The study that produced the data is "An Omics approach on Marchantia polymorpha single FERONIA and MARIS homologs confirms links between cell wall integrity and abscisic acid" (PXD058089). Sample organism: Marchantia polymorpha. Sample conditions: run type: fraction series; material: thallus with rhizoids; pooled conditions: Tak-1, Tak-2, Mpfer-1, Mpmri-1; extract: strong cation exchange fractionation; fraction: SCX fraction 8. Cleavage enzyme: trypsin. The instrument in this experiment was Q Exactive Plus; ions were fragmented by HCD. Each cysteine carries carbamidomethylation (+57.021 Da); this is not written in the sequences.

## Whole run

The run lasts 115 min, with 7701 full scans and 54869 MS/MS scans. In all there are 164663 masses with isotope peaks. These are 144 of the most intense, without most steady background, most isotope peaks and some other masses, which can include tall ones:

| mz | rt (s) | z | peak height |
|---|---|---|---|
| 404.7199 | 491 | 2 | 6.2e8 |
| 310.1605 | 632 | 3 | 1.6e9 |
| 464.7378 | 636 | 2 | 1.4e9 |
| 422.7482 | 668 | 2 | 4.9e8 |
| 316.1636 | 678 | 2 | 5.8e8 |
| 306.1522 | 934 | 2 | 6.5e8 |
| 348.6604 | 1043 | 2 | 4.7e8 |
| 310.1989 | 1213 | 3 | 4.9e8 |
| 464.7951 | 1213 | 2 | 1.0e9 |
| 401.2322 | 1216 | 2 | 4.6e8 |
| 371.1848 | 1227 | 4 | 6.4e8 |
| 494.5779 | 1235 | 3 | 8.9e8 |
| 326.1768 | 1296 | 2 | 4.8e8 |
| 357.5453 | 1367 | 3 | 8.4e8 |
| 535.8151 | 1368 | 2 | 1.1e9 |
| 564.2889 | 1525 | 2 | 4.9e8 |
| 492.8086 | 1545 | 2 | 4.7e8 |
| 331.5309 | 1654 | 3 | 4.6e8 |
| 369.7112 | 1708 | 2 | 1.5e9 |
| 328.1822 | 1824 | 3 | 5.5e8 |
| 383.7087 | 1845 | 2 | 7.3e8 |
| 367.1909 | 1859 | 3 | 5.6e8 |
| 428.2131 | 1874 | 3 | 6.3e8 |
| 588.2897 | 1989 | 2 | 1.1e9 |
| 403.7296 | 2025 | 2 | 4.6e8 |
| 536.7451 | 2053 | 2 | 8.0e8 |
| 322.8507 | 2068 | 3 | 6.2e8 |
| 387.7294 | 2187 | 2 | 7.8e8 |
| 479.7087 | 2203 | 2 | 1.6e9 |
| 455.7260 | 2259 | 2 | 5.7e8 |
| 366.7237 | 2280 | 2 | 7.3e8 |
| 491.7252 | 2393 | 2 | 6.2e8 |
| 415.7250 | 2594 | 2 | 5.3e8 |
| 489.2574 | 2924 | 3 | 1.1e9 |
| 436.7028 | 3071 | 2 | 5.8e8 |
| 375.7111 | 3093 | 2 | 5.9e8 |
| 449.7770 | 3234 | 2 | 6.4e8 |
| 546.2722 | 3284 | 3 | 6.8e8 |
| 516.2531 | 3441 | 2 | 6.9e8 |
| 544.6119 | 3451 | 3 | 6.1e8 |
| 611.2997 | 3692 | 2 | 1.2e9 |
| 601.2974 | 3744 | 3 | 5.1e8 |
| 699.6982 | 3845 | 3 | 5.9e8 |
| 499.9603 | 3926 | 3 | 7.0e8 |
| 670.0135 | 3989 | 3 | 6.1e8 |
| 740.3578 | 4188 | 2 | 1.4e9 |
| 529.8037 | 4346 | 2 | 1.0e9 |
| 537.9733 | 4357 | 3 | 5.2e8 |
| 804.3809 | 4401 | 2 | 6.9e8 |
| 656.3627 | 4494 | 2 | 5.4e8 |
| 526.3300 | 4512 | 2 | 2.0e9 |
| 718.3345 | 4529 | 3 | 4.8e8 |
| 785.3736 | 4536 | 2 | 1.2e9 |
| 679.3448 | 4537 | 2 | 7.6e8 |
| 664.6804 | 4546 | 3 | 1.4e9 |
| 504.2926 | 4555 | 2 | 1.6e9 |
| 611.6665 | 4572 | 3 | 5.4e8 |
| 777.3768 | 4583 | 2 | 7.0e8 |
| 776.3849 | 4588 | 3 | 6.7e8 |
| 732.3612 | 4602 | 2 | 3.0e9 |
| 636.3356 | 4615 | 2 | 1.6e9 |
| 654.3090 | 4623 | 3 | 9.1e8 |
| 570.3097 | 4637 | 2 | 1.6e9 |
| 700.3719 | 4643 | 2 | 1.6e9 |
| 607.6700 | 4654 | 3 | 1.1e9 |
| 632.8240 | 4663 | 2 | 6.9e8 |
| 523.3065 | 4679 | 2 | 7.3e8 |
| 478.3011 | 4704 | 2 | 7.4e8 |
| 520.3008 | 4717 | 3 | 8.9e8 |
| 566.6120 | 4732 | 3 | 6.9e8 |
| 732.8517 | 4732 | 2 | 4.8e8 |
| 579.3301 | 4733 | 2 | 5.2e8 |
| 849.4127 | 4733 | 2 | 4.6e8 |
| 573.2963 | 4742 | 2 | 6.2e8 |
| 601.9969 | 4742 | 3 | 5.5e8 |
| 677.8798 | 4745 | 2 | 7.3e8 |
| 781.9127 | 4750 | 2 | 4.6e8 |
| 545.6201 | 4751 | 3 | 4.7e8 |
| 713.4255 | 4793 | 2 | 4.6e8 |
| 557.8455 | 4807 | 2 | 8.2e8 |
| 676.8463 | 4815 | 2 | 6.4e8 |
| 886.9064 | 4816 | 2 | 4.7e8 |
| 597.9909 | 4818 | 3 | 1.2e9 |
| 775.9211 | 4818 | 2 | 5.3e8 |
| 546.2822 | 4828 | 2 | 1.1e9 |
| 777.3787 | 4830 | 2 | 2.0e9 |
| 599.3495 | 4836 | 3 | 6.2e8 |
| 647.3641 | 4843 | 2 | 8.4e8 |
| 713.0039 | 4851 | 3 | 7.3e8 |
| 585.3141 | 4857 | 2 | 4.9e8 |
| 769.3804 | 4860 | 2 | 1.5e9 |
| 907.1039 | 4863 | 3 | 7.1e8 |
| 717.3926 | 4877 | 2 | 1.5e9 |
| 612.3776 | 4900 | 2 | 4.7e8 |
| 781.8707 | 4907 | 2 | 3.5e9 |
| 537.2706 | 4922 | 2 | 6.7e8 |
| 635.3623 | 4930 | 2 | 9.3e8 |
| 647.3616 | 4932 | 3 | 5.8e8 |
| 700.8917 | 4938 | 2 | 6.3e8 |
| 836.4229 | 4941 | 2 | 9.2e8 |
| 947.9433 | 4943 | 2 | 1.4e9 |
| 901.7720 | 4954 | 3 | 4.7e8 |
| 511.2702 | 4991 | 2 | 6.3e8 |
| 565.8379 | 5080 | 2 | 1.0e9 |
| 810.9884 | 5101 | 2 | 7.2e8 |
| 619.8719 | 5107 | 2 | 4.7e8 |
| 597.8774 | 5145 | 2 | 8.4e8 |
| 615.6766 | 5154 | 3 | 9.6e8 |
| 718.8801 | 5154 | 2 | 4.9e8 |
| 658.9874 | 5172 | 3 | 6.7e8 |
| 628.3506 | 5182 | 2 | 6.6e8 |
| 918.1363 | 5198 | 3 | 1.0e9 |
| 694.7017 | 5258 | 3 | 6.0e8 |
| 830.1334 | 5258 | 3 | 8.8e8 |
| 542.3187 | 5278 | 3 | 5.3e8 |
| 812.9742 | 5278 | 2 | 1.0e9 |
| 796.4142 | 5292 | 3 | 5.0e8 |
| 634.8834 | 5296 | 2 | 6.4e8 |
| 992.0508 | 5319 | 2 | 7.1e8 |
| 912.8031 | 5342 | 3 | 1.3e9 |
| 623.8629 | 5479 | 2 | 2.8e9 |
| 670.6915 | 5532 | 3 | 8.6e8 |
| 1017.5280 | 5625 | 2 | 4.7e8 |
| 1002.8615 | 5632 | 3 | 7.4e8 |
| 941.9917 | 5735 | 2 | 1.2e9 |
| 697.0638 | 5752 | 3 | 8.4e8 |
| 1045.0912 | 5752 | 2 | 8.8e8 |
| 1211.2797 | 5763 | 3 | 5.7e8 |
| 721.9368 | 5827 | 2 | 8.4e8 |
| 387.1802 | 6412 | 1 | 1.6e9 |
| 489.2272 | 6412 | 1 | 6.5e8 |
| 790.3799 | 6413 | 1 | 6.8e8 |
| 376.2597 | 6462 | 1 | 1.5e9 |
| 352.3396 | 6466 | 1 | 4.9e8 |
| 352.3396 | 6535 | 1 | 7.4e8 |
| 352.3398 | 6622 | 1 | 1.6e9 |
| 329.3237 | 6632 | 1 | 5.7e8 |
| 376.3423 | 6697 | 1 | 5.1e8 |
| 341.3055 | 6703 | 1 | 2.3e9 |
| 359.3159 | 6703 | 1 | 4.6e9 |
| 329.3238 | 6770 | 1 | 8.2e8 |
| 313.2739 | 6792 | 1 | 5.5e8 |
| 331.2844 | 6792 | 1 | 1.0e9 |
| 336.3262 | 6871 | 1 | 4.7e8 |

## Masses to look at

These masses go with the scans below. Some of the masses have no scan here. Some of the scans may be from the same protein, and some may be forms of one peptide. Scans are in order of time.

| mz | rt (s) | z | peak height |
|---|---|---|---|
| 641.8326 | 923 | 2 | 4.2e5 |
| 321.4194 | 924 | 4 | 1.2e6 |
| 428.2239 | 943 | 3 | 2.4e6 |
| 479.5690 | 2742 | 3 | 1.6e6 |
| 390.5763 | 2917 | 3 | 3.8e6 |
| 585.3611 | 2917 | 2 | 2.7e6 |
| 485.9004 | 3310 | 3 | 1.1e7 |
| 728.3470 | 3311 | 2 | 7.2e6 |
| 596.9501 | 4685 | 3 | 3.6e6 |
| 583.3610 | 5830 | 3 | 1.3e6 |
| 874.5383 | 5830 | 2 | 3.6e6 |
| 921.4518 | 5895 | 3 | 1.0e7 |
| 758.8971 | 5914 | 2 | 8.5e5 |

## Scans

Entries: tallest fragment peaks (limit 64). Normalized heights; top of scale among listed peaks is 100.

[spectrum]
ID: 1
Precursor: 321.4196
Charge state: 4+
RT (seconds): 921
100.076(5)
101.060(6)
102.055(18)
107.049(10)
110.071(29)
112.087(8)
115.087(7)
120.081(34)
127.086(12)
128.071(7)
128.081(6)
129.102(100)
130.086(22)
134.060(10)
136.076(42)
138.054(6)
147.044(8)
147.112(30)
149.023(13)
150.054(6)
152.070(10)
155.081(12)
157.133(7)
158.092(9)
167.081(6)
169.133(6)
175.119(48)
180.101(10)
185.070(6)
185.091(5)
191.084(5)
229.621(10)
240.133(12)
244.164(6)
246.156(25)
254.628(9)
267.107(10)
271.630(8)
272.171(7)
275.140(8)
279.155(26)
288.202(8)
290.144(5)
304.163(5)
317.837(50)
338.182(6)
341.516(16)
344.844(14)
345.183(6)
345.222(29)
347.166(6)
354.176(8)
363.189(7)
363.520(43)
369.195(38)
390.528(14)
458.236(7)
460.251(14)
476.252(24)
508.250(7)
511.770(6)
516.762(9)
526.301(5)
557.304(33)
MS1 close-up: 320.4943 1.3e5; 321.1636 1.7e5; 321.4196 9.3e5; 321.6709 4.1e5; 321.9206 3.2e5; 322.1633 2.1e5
Peak identities: 175.12 -> y1, 246.16 -> y2, 345.22 -> y3, 460.25 -> y4, 557.30 -> y5, 279.16 -> y5^2, 476.25 -> y8^2, 317.84 -> y8^3, 511.77 -> y9^2, 341.52 -> y9^3, 390.53 -> y10^3, 275.14 -> b7^3, 158.09 -> y1-NH3, 102.06 -> imm. E, 110.07 -> imm. H, 112.09 -> imm. R-NH3
Possible peptides:
1) LM(ox)AHEKPDVAR - confident, 99%

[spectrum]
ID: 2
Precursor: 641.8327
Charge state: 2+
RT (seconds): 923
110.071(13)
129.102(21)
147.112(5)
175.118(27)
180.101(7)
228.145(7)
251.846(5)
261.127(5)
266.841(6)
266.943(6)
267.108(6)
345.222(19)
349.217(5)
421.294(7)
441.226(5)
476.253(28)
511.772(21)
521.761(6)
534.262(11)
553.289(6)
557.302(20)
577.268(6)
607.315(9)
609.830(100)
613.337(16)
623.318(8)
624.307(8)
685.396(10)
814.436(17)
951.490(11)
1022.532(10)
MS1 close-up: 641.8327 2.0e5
The same neutral mass as scan 1, at another charge and at about the same time. Recurring here: scan 1's y1, y3, y5, y8^2 and y9^2.
Peak identities: 175.12 -> y1, 345.22 -> y3, 557.30 -> y5, 685.40 -> y6, 814.44 -> y7, 951.49 -> y8, 476.25 -> y8^2, 1022.53 -> y9, 511.77 -> y9^2, 261.13 -> b2, 228.15 -> y2-H2O, 534.26 -> b5-CH4SO, 609.83 -> parent-CH4SO^2, 267.11 -> HE internal, 110.07 -> imm. H
Possible peptides:
1) LM(ox)AHEKPDVAR - confident, 99%

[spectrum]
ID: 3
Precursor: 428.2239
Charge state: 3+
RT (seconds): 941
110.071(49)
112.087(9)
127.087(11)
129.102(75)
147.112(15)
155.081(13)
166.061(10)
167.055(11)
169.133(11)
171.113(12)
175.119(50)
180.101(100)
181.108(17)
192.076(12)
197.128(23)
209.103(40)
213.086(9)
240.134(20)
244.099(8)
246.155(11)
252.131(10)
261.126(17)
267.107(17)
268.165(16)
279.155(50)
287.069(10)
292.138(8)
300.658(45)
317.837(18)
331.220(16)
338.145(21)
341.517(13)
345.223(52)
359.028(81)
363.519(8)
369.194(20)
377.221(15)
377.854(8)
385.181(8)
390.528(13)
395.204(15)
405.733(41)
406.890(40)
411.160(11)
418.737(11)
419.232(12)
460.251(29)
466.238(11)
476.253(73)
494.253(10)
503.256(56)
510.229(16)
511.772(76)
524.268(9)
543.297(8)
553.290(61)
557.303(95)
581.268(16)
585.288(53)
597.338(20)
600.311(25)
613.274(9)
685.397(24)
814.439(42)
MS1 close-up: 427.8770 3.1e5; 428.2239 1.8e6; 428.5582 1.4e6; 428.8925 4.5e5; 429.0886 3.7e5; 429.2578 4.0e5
The same neutral mass as scan 1, at another charge and at about the same time. Shared peaks include scan 1's y4, y5, y5^2, y8^2, y8^3, y9^2, y9^3 and y10^3.
Peak identities: 175.12 -> y1, 246.16 -> y2, 345.22 -> y3, 460.25 -> y4, 557.30 -> y5, 279.16 -> y5^2, 685.40 -> y6, 814.44 -> y7, 476.25 -> y8^2, 317.84 -> y8^3, 511.77 -> y9^2, 341.52 -> y9^3, 585.29 -> y10^2, 390.53 -> y10^3, 261.13 -> b2, 503.26 -> y9-NH3^2, 553.29 -> y10-CH4SO^2, 197.13 -> b2-CH4SO, 268.17 -> b3-CH4SO, 406.89 -> parent-CH4SO^3, 338.15 -> AHE internal, 395.20 -> HEK internal, 466.24 -> AHEK internal, 110.07 -> imm. H, 112.09 -> imm. R-NH3
Possible peptides:
1) LM(ox)AHEKPDVAR - confident, 99%

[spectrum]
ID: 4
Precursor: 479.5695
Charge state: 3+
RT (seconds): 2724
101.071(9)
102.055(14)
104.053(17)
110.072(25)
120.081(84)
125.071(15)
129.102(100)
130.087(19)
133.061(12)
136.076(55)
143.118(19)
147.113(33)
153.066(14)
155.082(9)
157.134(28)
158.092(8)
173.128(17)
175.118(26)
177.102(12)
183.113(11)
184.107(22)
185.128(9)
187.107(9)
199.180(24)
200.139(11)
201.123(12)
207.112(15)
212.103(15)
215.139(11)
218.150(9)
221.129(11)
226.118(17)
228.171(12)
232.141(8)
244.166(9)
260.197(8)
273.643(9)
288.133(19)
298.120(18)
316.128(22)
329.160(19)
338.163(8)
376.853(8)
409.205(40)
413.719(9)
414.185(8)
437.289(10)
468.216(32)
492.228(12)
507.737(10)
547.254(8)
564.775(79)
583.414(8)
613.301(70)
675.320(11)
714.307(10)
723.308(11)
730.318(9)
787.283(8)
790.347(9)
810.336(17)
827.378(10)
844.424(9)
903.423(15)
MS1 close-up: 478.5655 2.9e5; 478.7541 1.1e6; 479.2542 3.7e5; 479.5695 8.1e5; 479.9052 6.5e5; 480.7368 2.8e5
Peak identities: 175.12 -> y1, 273.64 -> y4^2, 675.32 -> y5, 338.16 -> y5^2, 790.35 -> y6, 903.42 -> y7, 564.78 -> y9^2, 376.85 -> y9^3, 613.30 -> y10^2, 409.21 -> y10^3, 212.10 -> b2, 158.09 -> y1-NH3, 329.16 -> y5-H2O^2, 507.74 -> y8-NH3^2, 184.11 -> a2, 101.07 -> imm. Q, 102.06 -> imm. E, 110.07 -> imm. H, 120.08 -> imm. F
Possible peptides:
1) NPPPQLDEHFSR - confident, 99%

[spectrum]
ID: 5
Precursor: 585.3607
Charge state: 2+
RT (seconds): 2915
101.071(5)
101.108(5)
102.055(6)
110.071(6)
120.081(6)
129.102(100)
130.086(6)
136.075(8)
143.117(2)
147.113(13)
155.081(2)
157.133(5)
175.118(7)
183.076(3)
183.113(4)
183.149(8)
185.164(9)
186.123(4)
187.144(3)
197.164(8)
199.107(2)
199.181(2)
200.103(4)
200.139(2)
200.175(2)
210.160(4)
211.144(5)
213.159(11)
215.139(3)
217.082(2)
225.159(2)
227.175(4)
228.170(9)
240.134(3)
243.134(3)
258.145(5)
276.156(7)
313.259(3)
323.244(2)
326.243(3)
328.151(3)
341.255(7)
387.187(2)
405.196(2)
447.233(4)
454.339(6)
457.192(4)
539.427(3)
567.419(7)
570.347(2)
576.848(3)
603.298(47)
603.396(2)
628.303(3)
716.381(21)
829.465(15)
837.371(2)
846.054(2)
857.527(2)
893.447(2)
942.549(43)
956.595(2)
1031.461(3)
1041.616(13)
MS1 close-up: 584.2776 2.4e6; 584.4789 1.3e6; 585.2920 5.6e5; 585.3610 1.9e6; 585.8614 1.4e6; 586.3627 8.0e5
Peak identities: 147.11 -> y1, 276.16 -> y2, 405.20 -> y3, 603.30 -> y5, 716.38 -> y6, 829.47 -> y7, 942.55 -> y8, 1041.62 -> y9, 228.17 -> b2, 341.26 -> b3, 454.34 -> b4, 567.42 -> b5, 129.10 -> y1-H2O, 130.09 -> y1-NH3, 258.15 -> y2-H2O, 387.19 -> y3-H2O, 210.16 -> b2-H2O, 211.14 -> b2-NH3, 323.24 -> b3-H2O, 101.11 -> a1, 200.18 -> a2, 313.26 -> a3, 539.43 -> a5, 576.85 -> parent-NH3^2, 185.16 -> VL-CO internal, 199.11 -> PT internal, 199.18 -> LI-CO internal, 213.16 -> VL internal, 227.18 -> LI internal, 326.24 -> VLI internal, 328.15 -> PTE internal, 457.19 -> PTEE internal, 102.06 -> imm. E
Possible peptides:
1) KVLIIPTEEK - confident, 99%

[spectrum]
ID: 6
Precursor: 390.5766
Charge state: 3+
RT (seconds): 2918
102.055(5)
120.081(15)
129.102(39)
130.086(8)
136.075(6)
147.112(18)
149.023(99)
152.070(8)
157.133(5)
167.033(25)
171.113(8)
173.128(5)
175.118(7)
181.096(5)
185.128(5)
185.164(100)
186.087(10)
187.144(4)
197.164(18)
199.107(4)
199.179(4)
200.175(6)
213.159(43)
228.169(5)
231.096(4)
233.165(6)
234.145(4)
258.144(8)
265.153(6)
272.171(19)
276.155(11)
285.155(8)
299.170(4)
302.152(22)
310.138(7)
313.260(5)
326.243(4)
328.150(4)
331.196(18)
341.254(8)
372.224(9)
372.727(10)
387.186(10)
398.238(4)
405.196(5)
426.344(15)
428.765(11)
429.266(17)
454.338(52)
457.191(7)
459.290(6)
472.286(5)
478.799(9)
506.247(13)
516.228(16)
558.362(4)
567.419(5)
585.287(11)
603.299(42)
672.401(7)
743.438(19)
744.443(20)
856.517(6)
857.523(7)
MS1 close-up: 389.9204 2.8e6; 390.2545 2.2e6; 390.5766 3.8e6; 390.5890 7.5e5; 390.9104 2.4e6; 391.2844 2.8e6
Same neutral mass as scan 5, in a different charge state and at about the same time. Shared peaks include scan 5's b2, b3, b4, b5, y1, y2, y3 and y5.
Peak identities: 147.11 -> y1, 276.16 -> y2, 405.20 -> y3, 506.25 -> y4, 603.30 -> y5, 302.15 -> y5^2, 228.17 -> b2, 341.25 -> b3, 454.34 -> b4, 567.42 -> b5, 129.10 -> y1-H2O, 130.09 -> y1-NH3, 258.14 -> y2-H2O, 387.19 -> y3-H2O, 585.29 -> y5-H2O, 200.18 -> a2, 313.26 -> a3, 426.34 -> a4, 310.14 -> PTE-H2O internal, 326.24 -> VLI internal, 328.15 -> PTE internal, 457.19 -> PTEE internal, 102.06 -> imm. E
Possible peptides:
1) KVLIIPTEEK - confident, 99%
Apparently also in the isolation window: VLVLANVKPSK [z=3] - 213.16 -> b2, 234.15 -> y2, 331.20 -> y3, 459.29 -> y4, 558.36 -> y5, 672.40 -> y6, 743.44 -> y7, 856.52 -> y8

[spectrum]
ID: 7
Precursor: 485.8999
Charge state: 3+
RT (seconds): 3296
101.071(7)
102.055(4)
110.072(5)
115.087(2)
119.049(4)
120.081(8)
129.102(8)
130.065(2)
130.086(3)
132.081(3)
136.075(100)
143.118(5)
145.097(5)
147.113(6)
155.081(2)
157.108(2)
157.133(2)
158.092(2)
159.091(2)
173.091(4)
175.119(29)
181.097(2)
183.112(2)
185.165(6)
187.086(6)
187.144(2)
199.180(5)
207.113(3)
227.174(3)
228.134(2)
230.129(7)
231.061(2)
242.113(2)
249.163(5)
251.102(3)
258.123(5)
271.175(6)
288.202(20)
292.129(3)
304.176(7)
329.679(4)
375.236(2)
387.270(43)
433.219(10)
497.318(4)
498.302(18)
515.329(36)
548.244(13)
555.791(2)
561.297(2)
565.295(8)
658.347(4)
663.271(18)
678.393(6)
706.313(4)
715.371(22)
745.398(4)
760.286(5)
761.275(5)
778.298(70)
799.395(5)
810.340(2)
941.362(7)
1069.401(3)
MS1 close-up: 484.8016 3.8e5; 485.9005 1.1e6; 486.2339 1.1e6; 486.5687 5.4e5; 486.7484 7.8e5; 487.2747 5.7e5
Peak identities: 175.12 -> y1, 288.20 -> y2, 387.27 -> y3, 515.33 -> y4, 678.39 -> y5, 304.18 -> b2, 433.22 -> b3, 548.24 -> b4, 663.27 -> b5, 778.30 -> b6, 941.36 -> b7, 157.11 -> y1-H2O, 158.09 -> y1-NH3, 271.18 -> y2-NH3, 497.32 -> y4-H2O, 498.30 -> y4-NH3, 760.29 -> b6-H2O, 761.28 -> b6-NH3, 228.13 -> QV internal, 231.06 -> DD internal, 292.13 -> YQ internal, 101.07 -> imm. Q, 102.06 -> imm. E, 120.08 -> imm. F, 136.08 -> imm. Y
Possible peptides:
1) RFEDDDYQVLR - confident, 99%

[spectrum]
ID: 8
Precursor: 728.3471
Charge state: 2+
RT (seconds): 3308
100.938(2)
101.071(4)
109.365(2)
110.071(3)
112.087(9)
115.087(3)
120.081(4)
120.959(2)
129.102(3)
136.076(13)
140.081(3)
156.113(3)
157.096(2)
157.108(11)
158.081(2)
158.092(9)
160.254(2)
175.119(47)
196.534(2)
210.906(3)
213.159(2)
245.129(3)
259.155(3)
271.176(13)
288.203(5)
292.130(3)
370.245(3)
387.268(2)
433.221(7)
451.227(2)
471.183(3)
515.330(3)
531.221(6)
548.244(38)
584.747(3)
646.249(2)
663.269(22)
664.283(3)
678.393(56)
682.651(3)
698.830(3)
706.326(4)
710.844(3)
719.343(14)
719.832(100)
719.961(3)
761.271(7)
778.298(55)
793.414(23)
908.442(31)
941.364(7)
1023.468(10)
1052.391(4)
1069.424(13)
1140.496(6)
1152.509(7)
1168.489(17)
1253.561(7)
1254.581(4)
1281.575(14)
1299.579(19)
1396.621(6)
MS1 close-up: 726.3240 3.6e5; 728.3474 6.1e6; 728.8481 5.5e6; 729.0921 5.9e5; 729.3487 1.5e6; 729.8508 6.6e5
Same neutral mass as scan 7, in a different charge state and at about the same time. Recurring here: scan 7's b5, b6, b7, y1, y2, y3, y4 and y5.
Peak identities: 175.12 -> y1, 288.20 -> y2, 387.27 -> y3, 515.33 -> y4, 678.39 -> y5, 793.41 -> y6, 908.44 -> y7, 1023.47 -> y8, 1152.51 -> y9, 1299.58 -> y10, 433.22 -> b3, 548.24 -> b4, 663.27 -> b5, 778.30 -> b6, 941.36 -> b7, 471.18 -> b7^2, 1069.42 -> b8, 1168.49 -> b9, 584.75 -> b9^2, 1281.58 -> b10, 157.11 -> y1-H2O, 158.09 -> y1-NH3, 271.18 -> y2-NH3, 370.25 -> y3-NH3, 531.22 -> b4-NH3, 646.25 -> b5-NH3, 761.27 -> b6-NH3, 1052.39 -> b8-NH3, 1140.50 -> a9, 719.34 -> parent-H2O^2, 719.83 -> parent-NH3^2, 213.16 -> VL internal, 292.13 -> YQ internal, 101.07 -> imm. Q, 112.09 -> imm. R-NH3, 120.08 -> imm. F, 136.08 -> imm. Y
Possible peptides:
1) RFEDDDYQVLR - confident, 99%

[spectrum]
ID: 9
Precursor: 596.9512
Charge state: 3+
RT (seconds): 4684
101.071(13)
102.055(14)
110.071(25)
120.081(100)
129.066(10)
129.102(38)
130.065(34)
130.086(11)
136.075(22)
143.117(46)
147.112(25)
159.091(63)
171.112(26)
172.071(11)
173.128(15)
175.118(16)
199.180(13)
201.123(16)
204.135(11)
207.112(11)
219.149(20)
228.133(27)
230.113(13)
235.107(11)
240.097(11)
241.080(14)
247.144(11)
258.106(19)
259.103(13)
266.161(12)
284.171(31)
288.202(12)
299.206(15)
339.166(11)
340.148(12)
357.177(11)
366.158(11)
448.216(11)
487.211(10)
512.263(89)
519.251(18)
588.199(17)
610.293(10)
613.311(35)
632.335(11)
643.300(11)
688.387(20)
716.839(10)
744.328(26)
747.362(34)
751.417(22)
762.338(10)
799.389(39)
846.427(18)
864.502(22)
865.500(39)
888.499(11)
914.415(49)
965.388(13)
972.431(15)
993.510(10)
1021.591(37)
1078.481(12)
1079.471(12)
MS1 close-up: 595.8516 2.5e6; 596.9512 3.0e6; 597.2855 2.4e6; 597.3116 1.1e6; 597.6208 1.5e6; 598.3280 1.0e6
Peak identities: 147.11 -> y1, 284.17 -> y2, 512.26 -> y4, 613.31 -> y5, 799.39 -> y6, 914.42 -> y7, 643.30 -> y11^2, 716.84 -> y12^2, 258.11 -> b2, 357.18 -> b3, 762.34 -> b7, 129.10 -> y1-H2O, 130.09 -> y1-NH3, 266.16 -> y2-H2O, 240.10 -> b2-H2O, 241.08 -> b2-NH3, 339.17 -> b3-H2O, 340.15 -> b3-NH3, 744.33 -> b7-H2O, 972.43 -> b9-H2O, 101.07 -> a1, 230.11 -> a2, 172.07 -> GN internal, 207.11 -> FS-CO internal, 219.15 -> VF-CO internal, 228.13 -> NL internal, 235.11 -> FS internal, 247.14 -> VF internal, 259.10 -> SGN internal, 366.16 -> PMH internal, 102.06 -> imm. E, 110.07 -> imm. H, 120.08 -> imm. F, 159.09 -> imm. W
Possible peptides:
1) QEVFSGNLDWTPMHK - confident, 99%

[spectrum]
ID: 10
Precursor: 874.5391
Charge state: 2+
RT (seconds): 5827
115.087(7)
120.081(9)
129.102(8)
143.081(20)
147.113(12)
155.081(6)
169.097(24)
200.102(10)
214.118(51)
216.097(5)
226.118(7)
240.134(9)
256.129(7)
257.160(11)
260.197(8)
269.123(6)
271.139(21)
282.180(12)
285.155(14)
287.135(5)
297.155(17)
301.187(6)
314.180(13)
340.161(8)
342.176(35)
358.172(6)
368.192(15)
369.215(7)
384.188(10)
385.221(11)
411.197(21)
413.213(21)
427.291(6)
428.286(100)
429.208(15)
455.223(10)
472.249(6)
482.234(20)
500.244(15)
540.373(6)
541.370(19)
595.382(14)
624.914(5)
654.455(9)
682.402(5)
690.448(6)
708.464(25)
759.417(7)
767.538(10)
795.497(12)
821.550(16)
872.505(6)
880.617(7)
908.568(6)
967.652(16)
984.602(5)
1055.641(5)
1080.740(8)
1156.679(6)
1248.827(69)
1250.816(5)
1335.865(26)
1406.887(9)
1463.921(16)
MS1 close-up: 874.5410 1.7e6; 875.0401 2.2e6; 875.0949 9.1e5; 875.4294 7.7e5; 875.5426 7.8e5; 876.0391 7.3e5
Peak identities: 147.11 -> y1, 260.20 -> y2, 428.29 -> y4, 541.37 -> y5, 654.46 -> y6, 767.54 -> y7, 880.62 -> y8, 967.65 -> y9, 1080.74 -> y10, 1248.83 -> y12, 624.91 -> y12^2, 1335.87 -> y13, 1406.89 -> y14, 1463.92 -> y15, 143.08 -> b2, 214.12 -> b3, 285.16 -> b4, 342.18 -> b5, 413.21 -> b6, 500.24 -> b7, 129.10 -> y1-H2O, 482.23 -> b7-H2O, 115.09 -> a2, 257.16 -> a4, 314.18 -> a5, 385.22 -> a6, 472.25 -> a7, 169.10 -> PA internal, 200.10 -> AAG internal, 216.10 -> GAS internal, 256.13 -> ASP internal, 271.14 -> AAAG internal, 282.18 -> PAL internal, 287.14 -> AGAS internal, 369.22 -> SPAL internal, 427.29 -> LSLL internal, 595.38 -> PALSLL internal
Possible peptides:
1) AAAAGASPALSLLLIPALK - confident, 99%

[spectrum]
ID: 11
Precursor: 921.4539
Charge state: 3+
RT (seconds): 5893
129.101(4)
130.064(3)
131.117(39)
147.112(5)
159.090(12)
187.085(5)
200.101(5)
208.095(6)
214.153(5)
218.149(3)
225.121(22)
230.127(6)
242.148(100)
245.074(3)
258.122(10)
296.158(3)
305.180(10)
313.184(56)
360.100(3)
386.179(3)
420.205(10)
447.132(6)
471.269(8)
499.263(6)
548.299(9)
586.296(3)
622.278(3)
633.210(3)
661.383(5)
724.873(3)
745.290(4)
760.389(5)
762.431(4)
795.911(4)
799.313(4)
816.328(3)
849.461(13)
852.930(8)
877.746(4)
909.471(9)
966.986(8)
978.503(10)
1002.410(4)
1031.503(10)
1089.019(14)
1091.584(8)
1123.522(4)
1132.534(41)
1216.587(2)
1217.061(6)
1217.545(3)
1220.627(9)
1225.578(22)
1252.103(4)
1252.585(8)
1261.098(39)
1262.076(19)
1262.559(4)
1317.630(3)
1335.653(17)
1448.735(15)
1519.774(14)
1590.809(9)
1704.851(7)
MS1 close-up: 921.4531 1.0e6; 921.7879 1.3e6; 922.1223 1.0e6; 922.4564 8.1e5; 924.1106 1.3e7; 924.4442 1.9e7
Peak identities: 147.11 -> y1, 218.15 -> y2, 305.18 -> y3, 420.21 -> y4, 548.30 -> y5, 661.38 -> y6, 762.43 -> y7, 849.46 -> y8, 978.50 -> y9, 1091.58 -> y10, 1220.63 -> y11, 1335.65 -> y12, 1448.74 -> y13, 724.87 -> y13^2, 1519.77 -> y14, 760.39 -> y14^2, 1590.81 -> y15, 795.91 -> y15^2, 1704.85 -> y16, 852.93 -> y16^2, 909.47 -> y17^2, 966.99 -> y18^2, 1031.50 -> y19^2, 1089.02 -> y20^2, 1132.53 -> y21^2, 1225.58 -> y22^2, 1261.10 -> y23^2, 242.15 -> b2, 313.18 -> b3, 499.26 -> b4, 586.30 -> b5, 129.10 -> y1-H2O, 1123.52 -> y21-H2O^2, 1217.06 -> y22-NH3^2, 1252.59 -> y23-NH3^2, 225.12 -> b2-NH3, 296.16 -> b3-NH3, 214.15 -> a2, 471.27 -> a4, 200.10 -> QA internal, 230.13 -> AW-CO internal, 245.07 -> DE internal, 258.12 -> AW internal, 360.10 -> DED internal, 386.18 -> QAW internal, 447.13 -> SDED internal, 159.09 -> imm. W
Possible peptides:
1) LQAWSDEDLNAALDELESTLKDSAK - confident, 99%

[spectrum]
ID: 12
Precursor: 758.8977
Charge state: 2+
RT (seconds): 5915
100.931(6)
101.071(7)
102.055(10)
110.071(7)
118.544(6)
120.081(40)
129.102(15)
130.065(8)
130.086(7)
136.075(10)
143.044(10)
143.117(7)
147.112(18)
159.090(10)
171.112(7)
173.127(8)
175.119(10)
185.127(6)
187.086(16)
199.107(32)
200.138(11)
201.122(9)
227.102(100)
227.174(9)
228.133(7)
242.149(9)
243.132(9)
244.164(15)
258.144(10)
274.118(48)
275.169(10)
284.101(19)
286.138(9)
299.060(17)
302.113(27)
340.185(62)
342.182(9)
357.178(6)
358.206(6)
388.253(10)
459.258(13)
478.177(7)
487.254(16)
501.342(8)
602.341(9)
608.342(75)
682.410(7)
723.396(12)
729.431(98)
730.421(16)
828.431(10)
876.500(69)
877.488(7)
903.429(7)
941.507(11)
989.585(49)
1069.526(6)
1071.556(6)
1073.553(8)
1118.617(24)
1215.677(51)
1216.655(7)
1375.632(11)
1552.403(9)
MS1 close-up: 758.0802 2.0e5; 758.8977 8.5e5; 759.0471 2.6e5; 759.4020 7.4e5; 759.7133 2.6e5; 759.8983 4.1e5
Peak identities: 147.11 -> y1, 275.17 -> y2, 388.25 -> y3, 501.34 -> y4, 729.43 -> y6, 876.50 -> y7, 989.59 -> y8, 1118.62 -> y9, 1215.68 -> y10, 608.34 -> y10^2, 302.11 -> b2, 129.10 -> y1-H2O, 130.09 -> y1-NH3, 258.14 -> y2-NH3, 284.10 -> b2-H2O, 274.12 -> a2, 199.11 -> PE-CO internal, 227.10 -> PE internal, 227.17 -> LL internal, 242.15 -> LQ internal, 243.13 -> EL internal, 340.19 -> PEL internal, 342.18 -> PML internal, 487.25 -> PELF internal, 101.07 -> imm. Q, 102.06 -> imm. E, 120.08 -> imm. F, 159.09 -> imm. W
Possible peptides:
1) DWPELFPMLLQK - confident, 99%

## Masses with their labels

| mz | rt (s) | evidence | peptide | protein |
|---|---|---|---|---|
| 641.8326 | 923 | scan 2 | LM(ox)AHEKPDVAR | V-type proton ATPase subunit H (A0A176WBA2) |
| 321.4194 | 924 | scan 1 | LM(ox)AHEKPDVAR | V-type proton ATPase subunit H (A0A176WBA2) |
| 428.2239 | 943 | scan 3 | LM(ox)AHEKPDVAR | V-type proton ATPase subunit H (A0A176WBA2) |
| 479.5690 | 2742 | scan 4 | NPPPQLDEHFSR | non-specific serine/threonine protein kinase (A0A176WQP5) |
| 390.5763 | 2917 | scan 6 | KVLIIPTEEK | non-specific serine/threonine protein kinase (A0A176WQP5) |
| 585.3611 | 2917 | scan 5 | KVLIIPTEEK | non-specific serine/threonine protein kinase (A0A176WQP5) |
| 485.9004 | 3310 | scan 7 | RFEDDDYQVLR | V-type proton ATPase subunit H (A0A176WBA2) |
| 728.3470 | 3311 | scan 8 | RFEDDDYQVLR | V-type proton ATPase subunit H (A0A176WBA2) |
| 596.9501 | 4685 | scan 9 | QEVFSGNLDWTPMHK | V-type proton ATPase subunit H (A0A176WBA2) |
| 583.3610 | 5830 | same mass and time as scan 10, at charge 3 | AAAAGASPALSLLLIPALK | non-specific serine/threonine protein kinase (A0A176WQP5) |
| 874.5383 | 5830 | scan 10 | AAAAGASPALSLLLIPALK | non-specific serine/threonine protein kinase (A0A176WQP5) |
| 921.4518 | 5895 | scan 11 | LQAWSDEDLNAALDELESTLKDSAK | V-type proton ATPase subunit H (A0A176WBA2) |
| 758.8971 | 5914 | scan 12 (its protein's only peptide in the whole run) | DWPELFPMLLQK | Importin N-terminal domain-containing protein (A0AAF6BS56) (rests on one peptide) |

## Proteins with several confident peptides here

- Scans 1, 2, 3, 7, 8, 9 and 11: 4 peptides of V-type proton ATPase subunit H (AXG93_4201s1610, A0A176WBA2). These scans cover residues 311-335, 345-359, 370-380 and 428-438 of its 458 residues.
- Scans 4, 5, 6 and 10: 3 peptides of non-specific serine/threonine protein kinase (AXG93_2587s1440, A0A176WQP5). These scans cover residues 314-325, 681-699 and 760-769 of its 828 residues.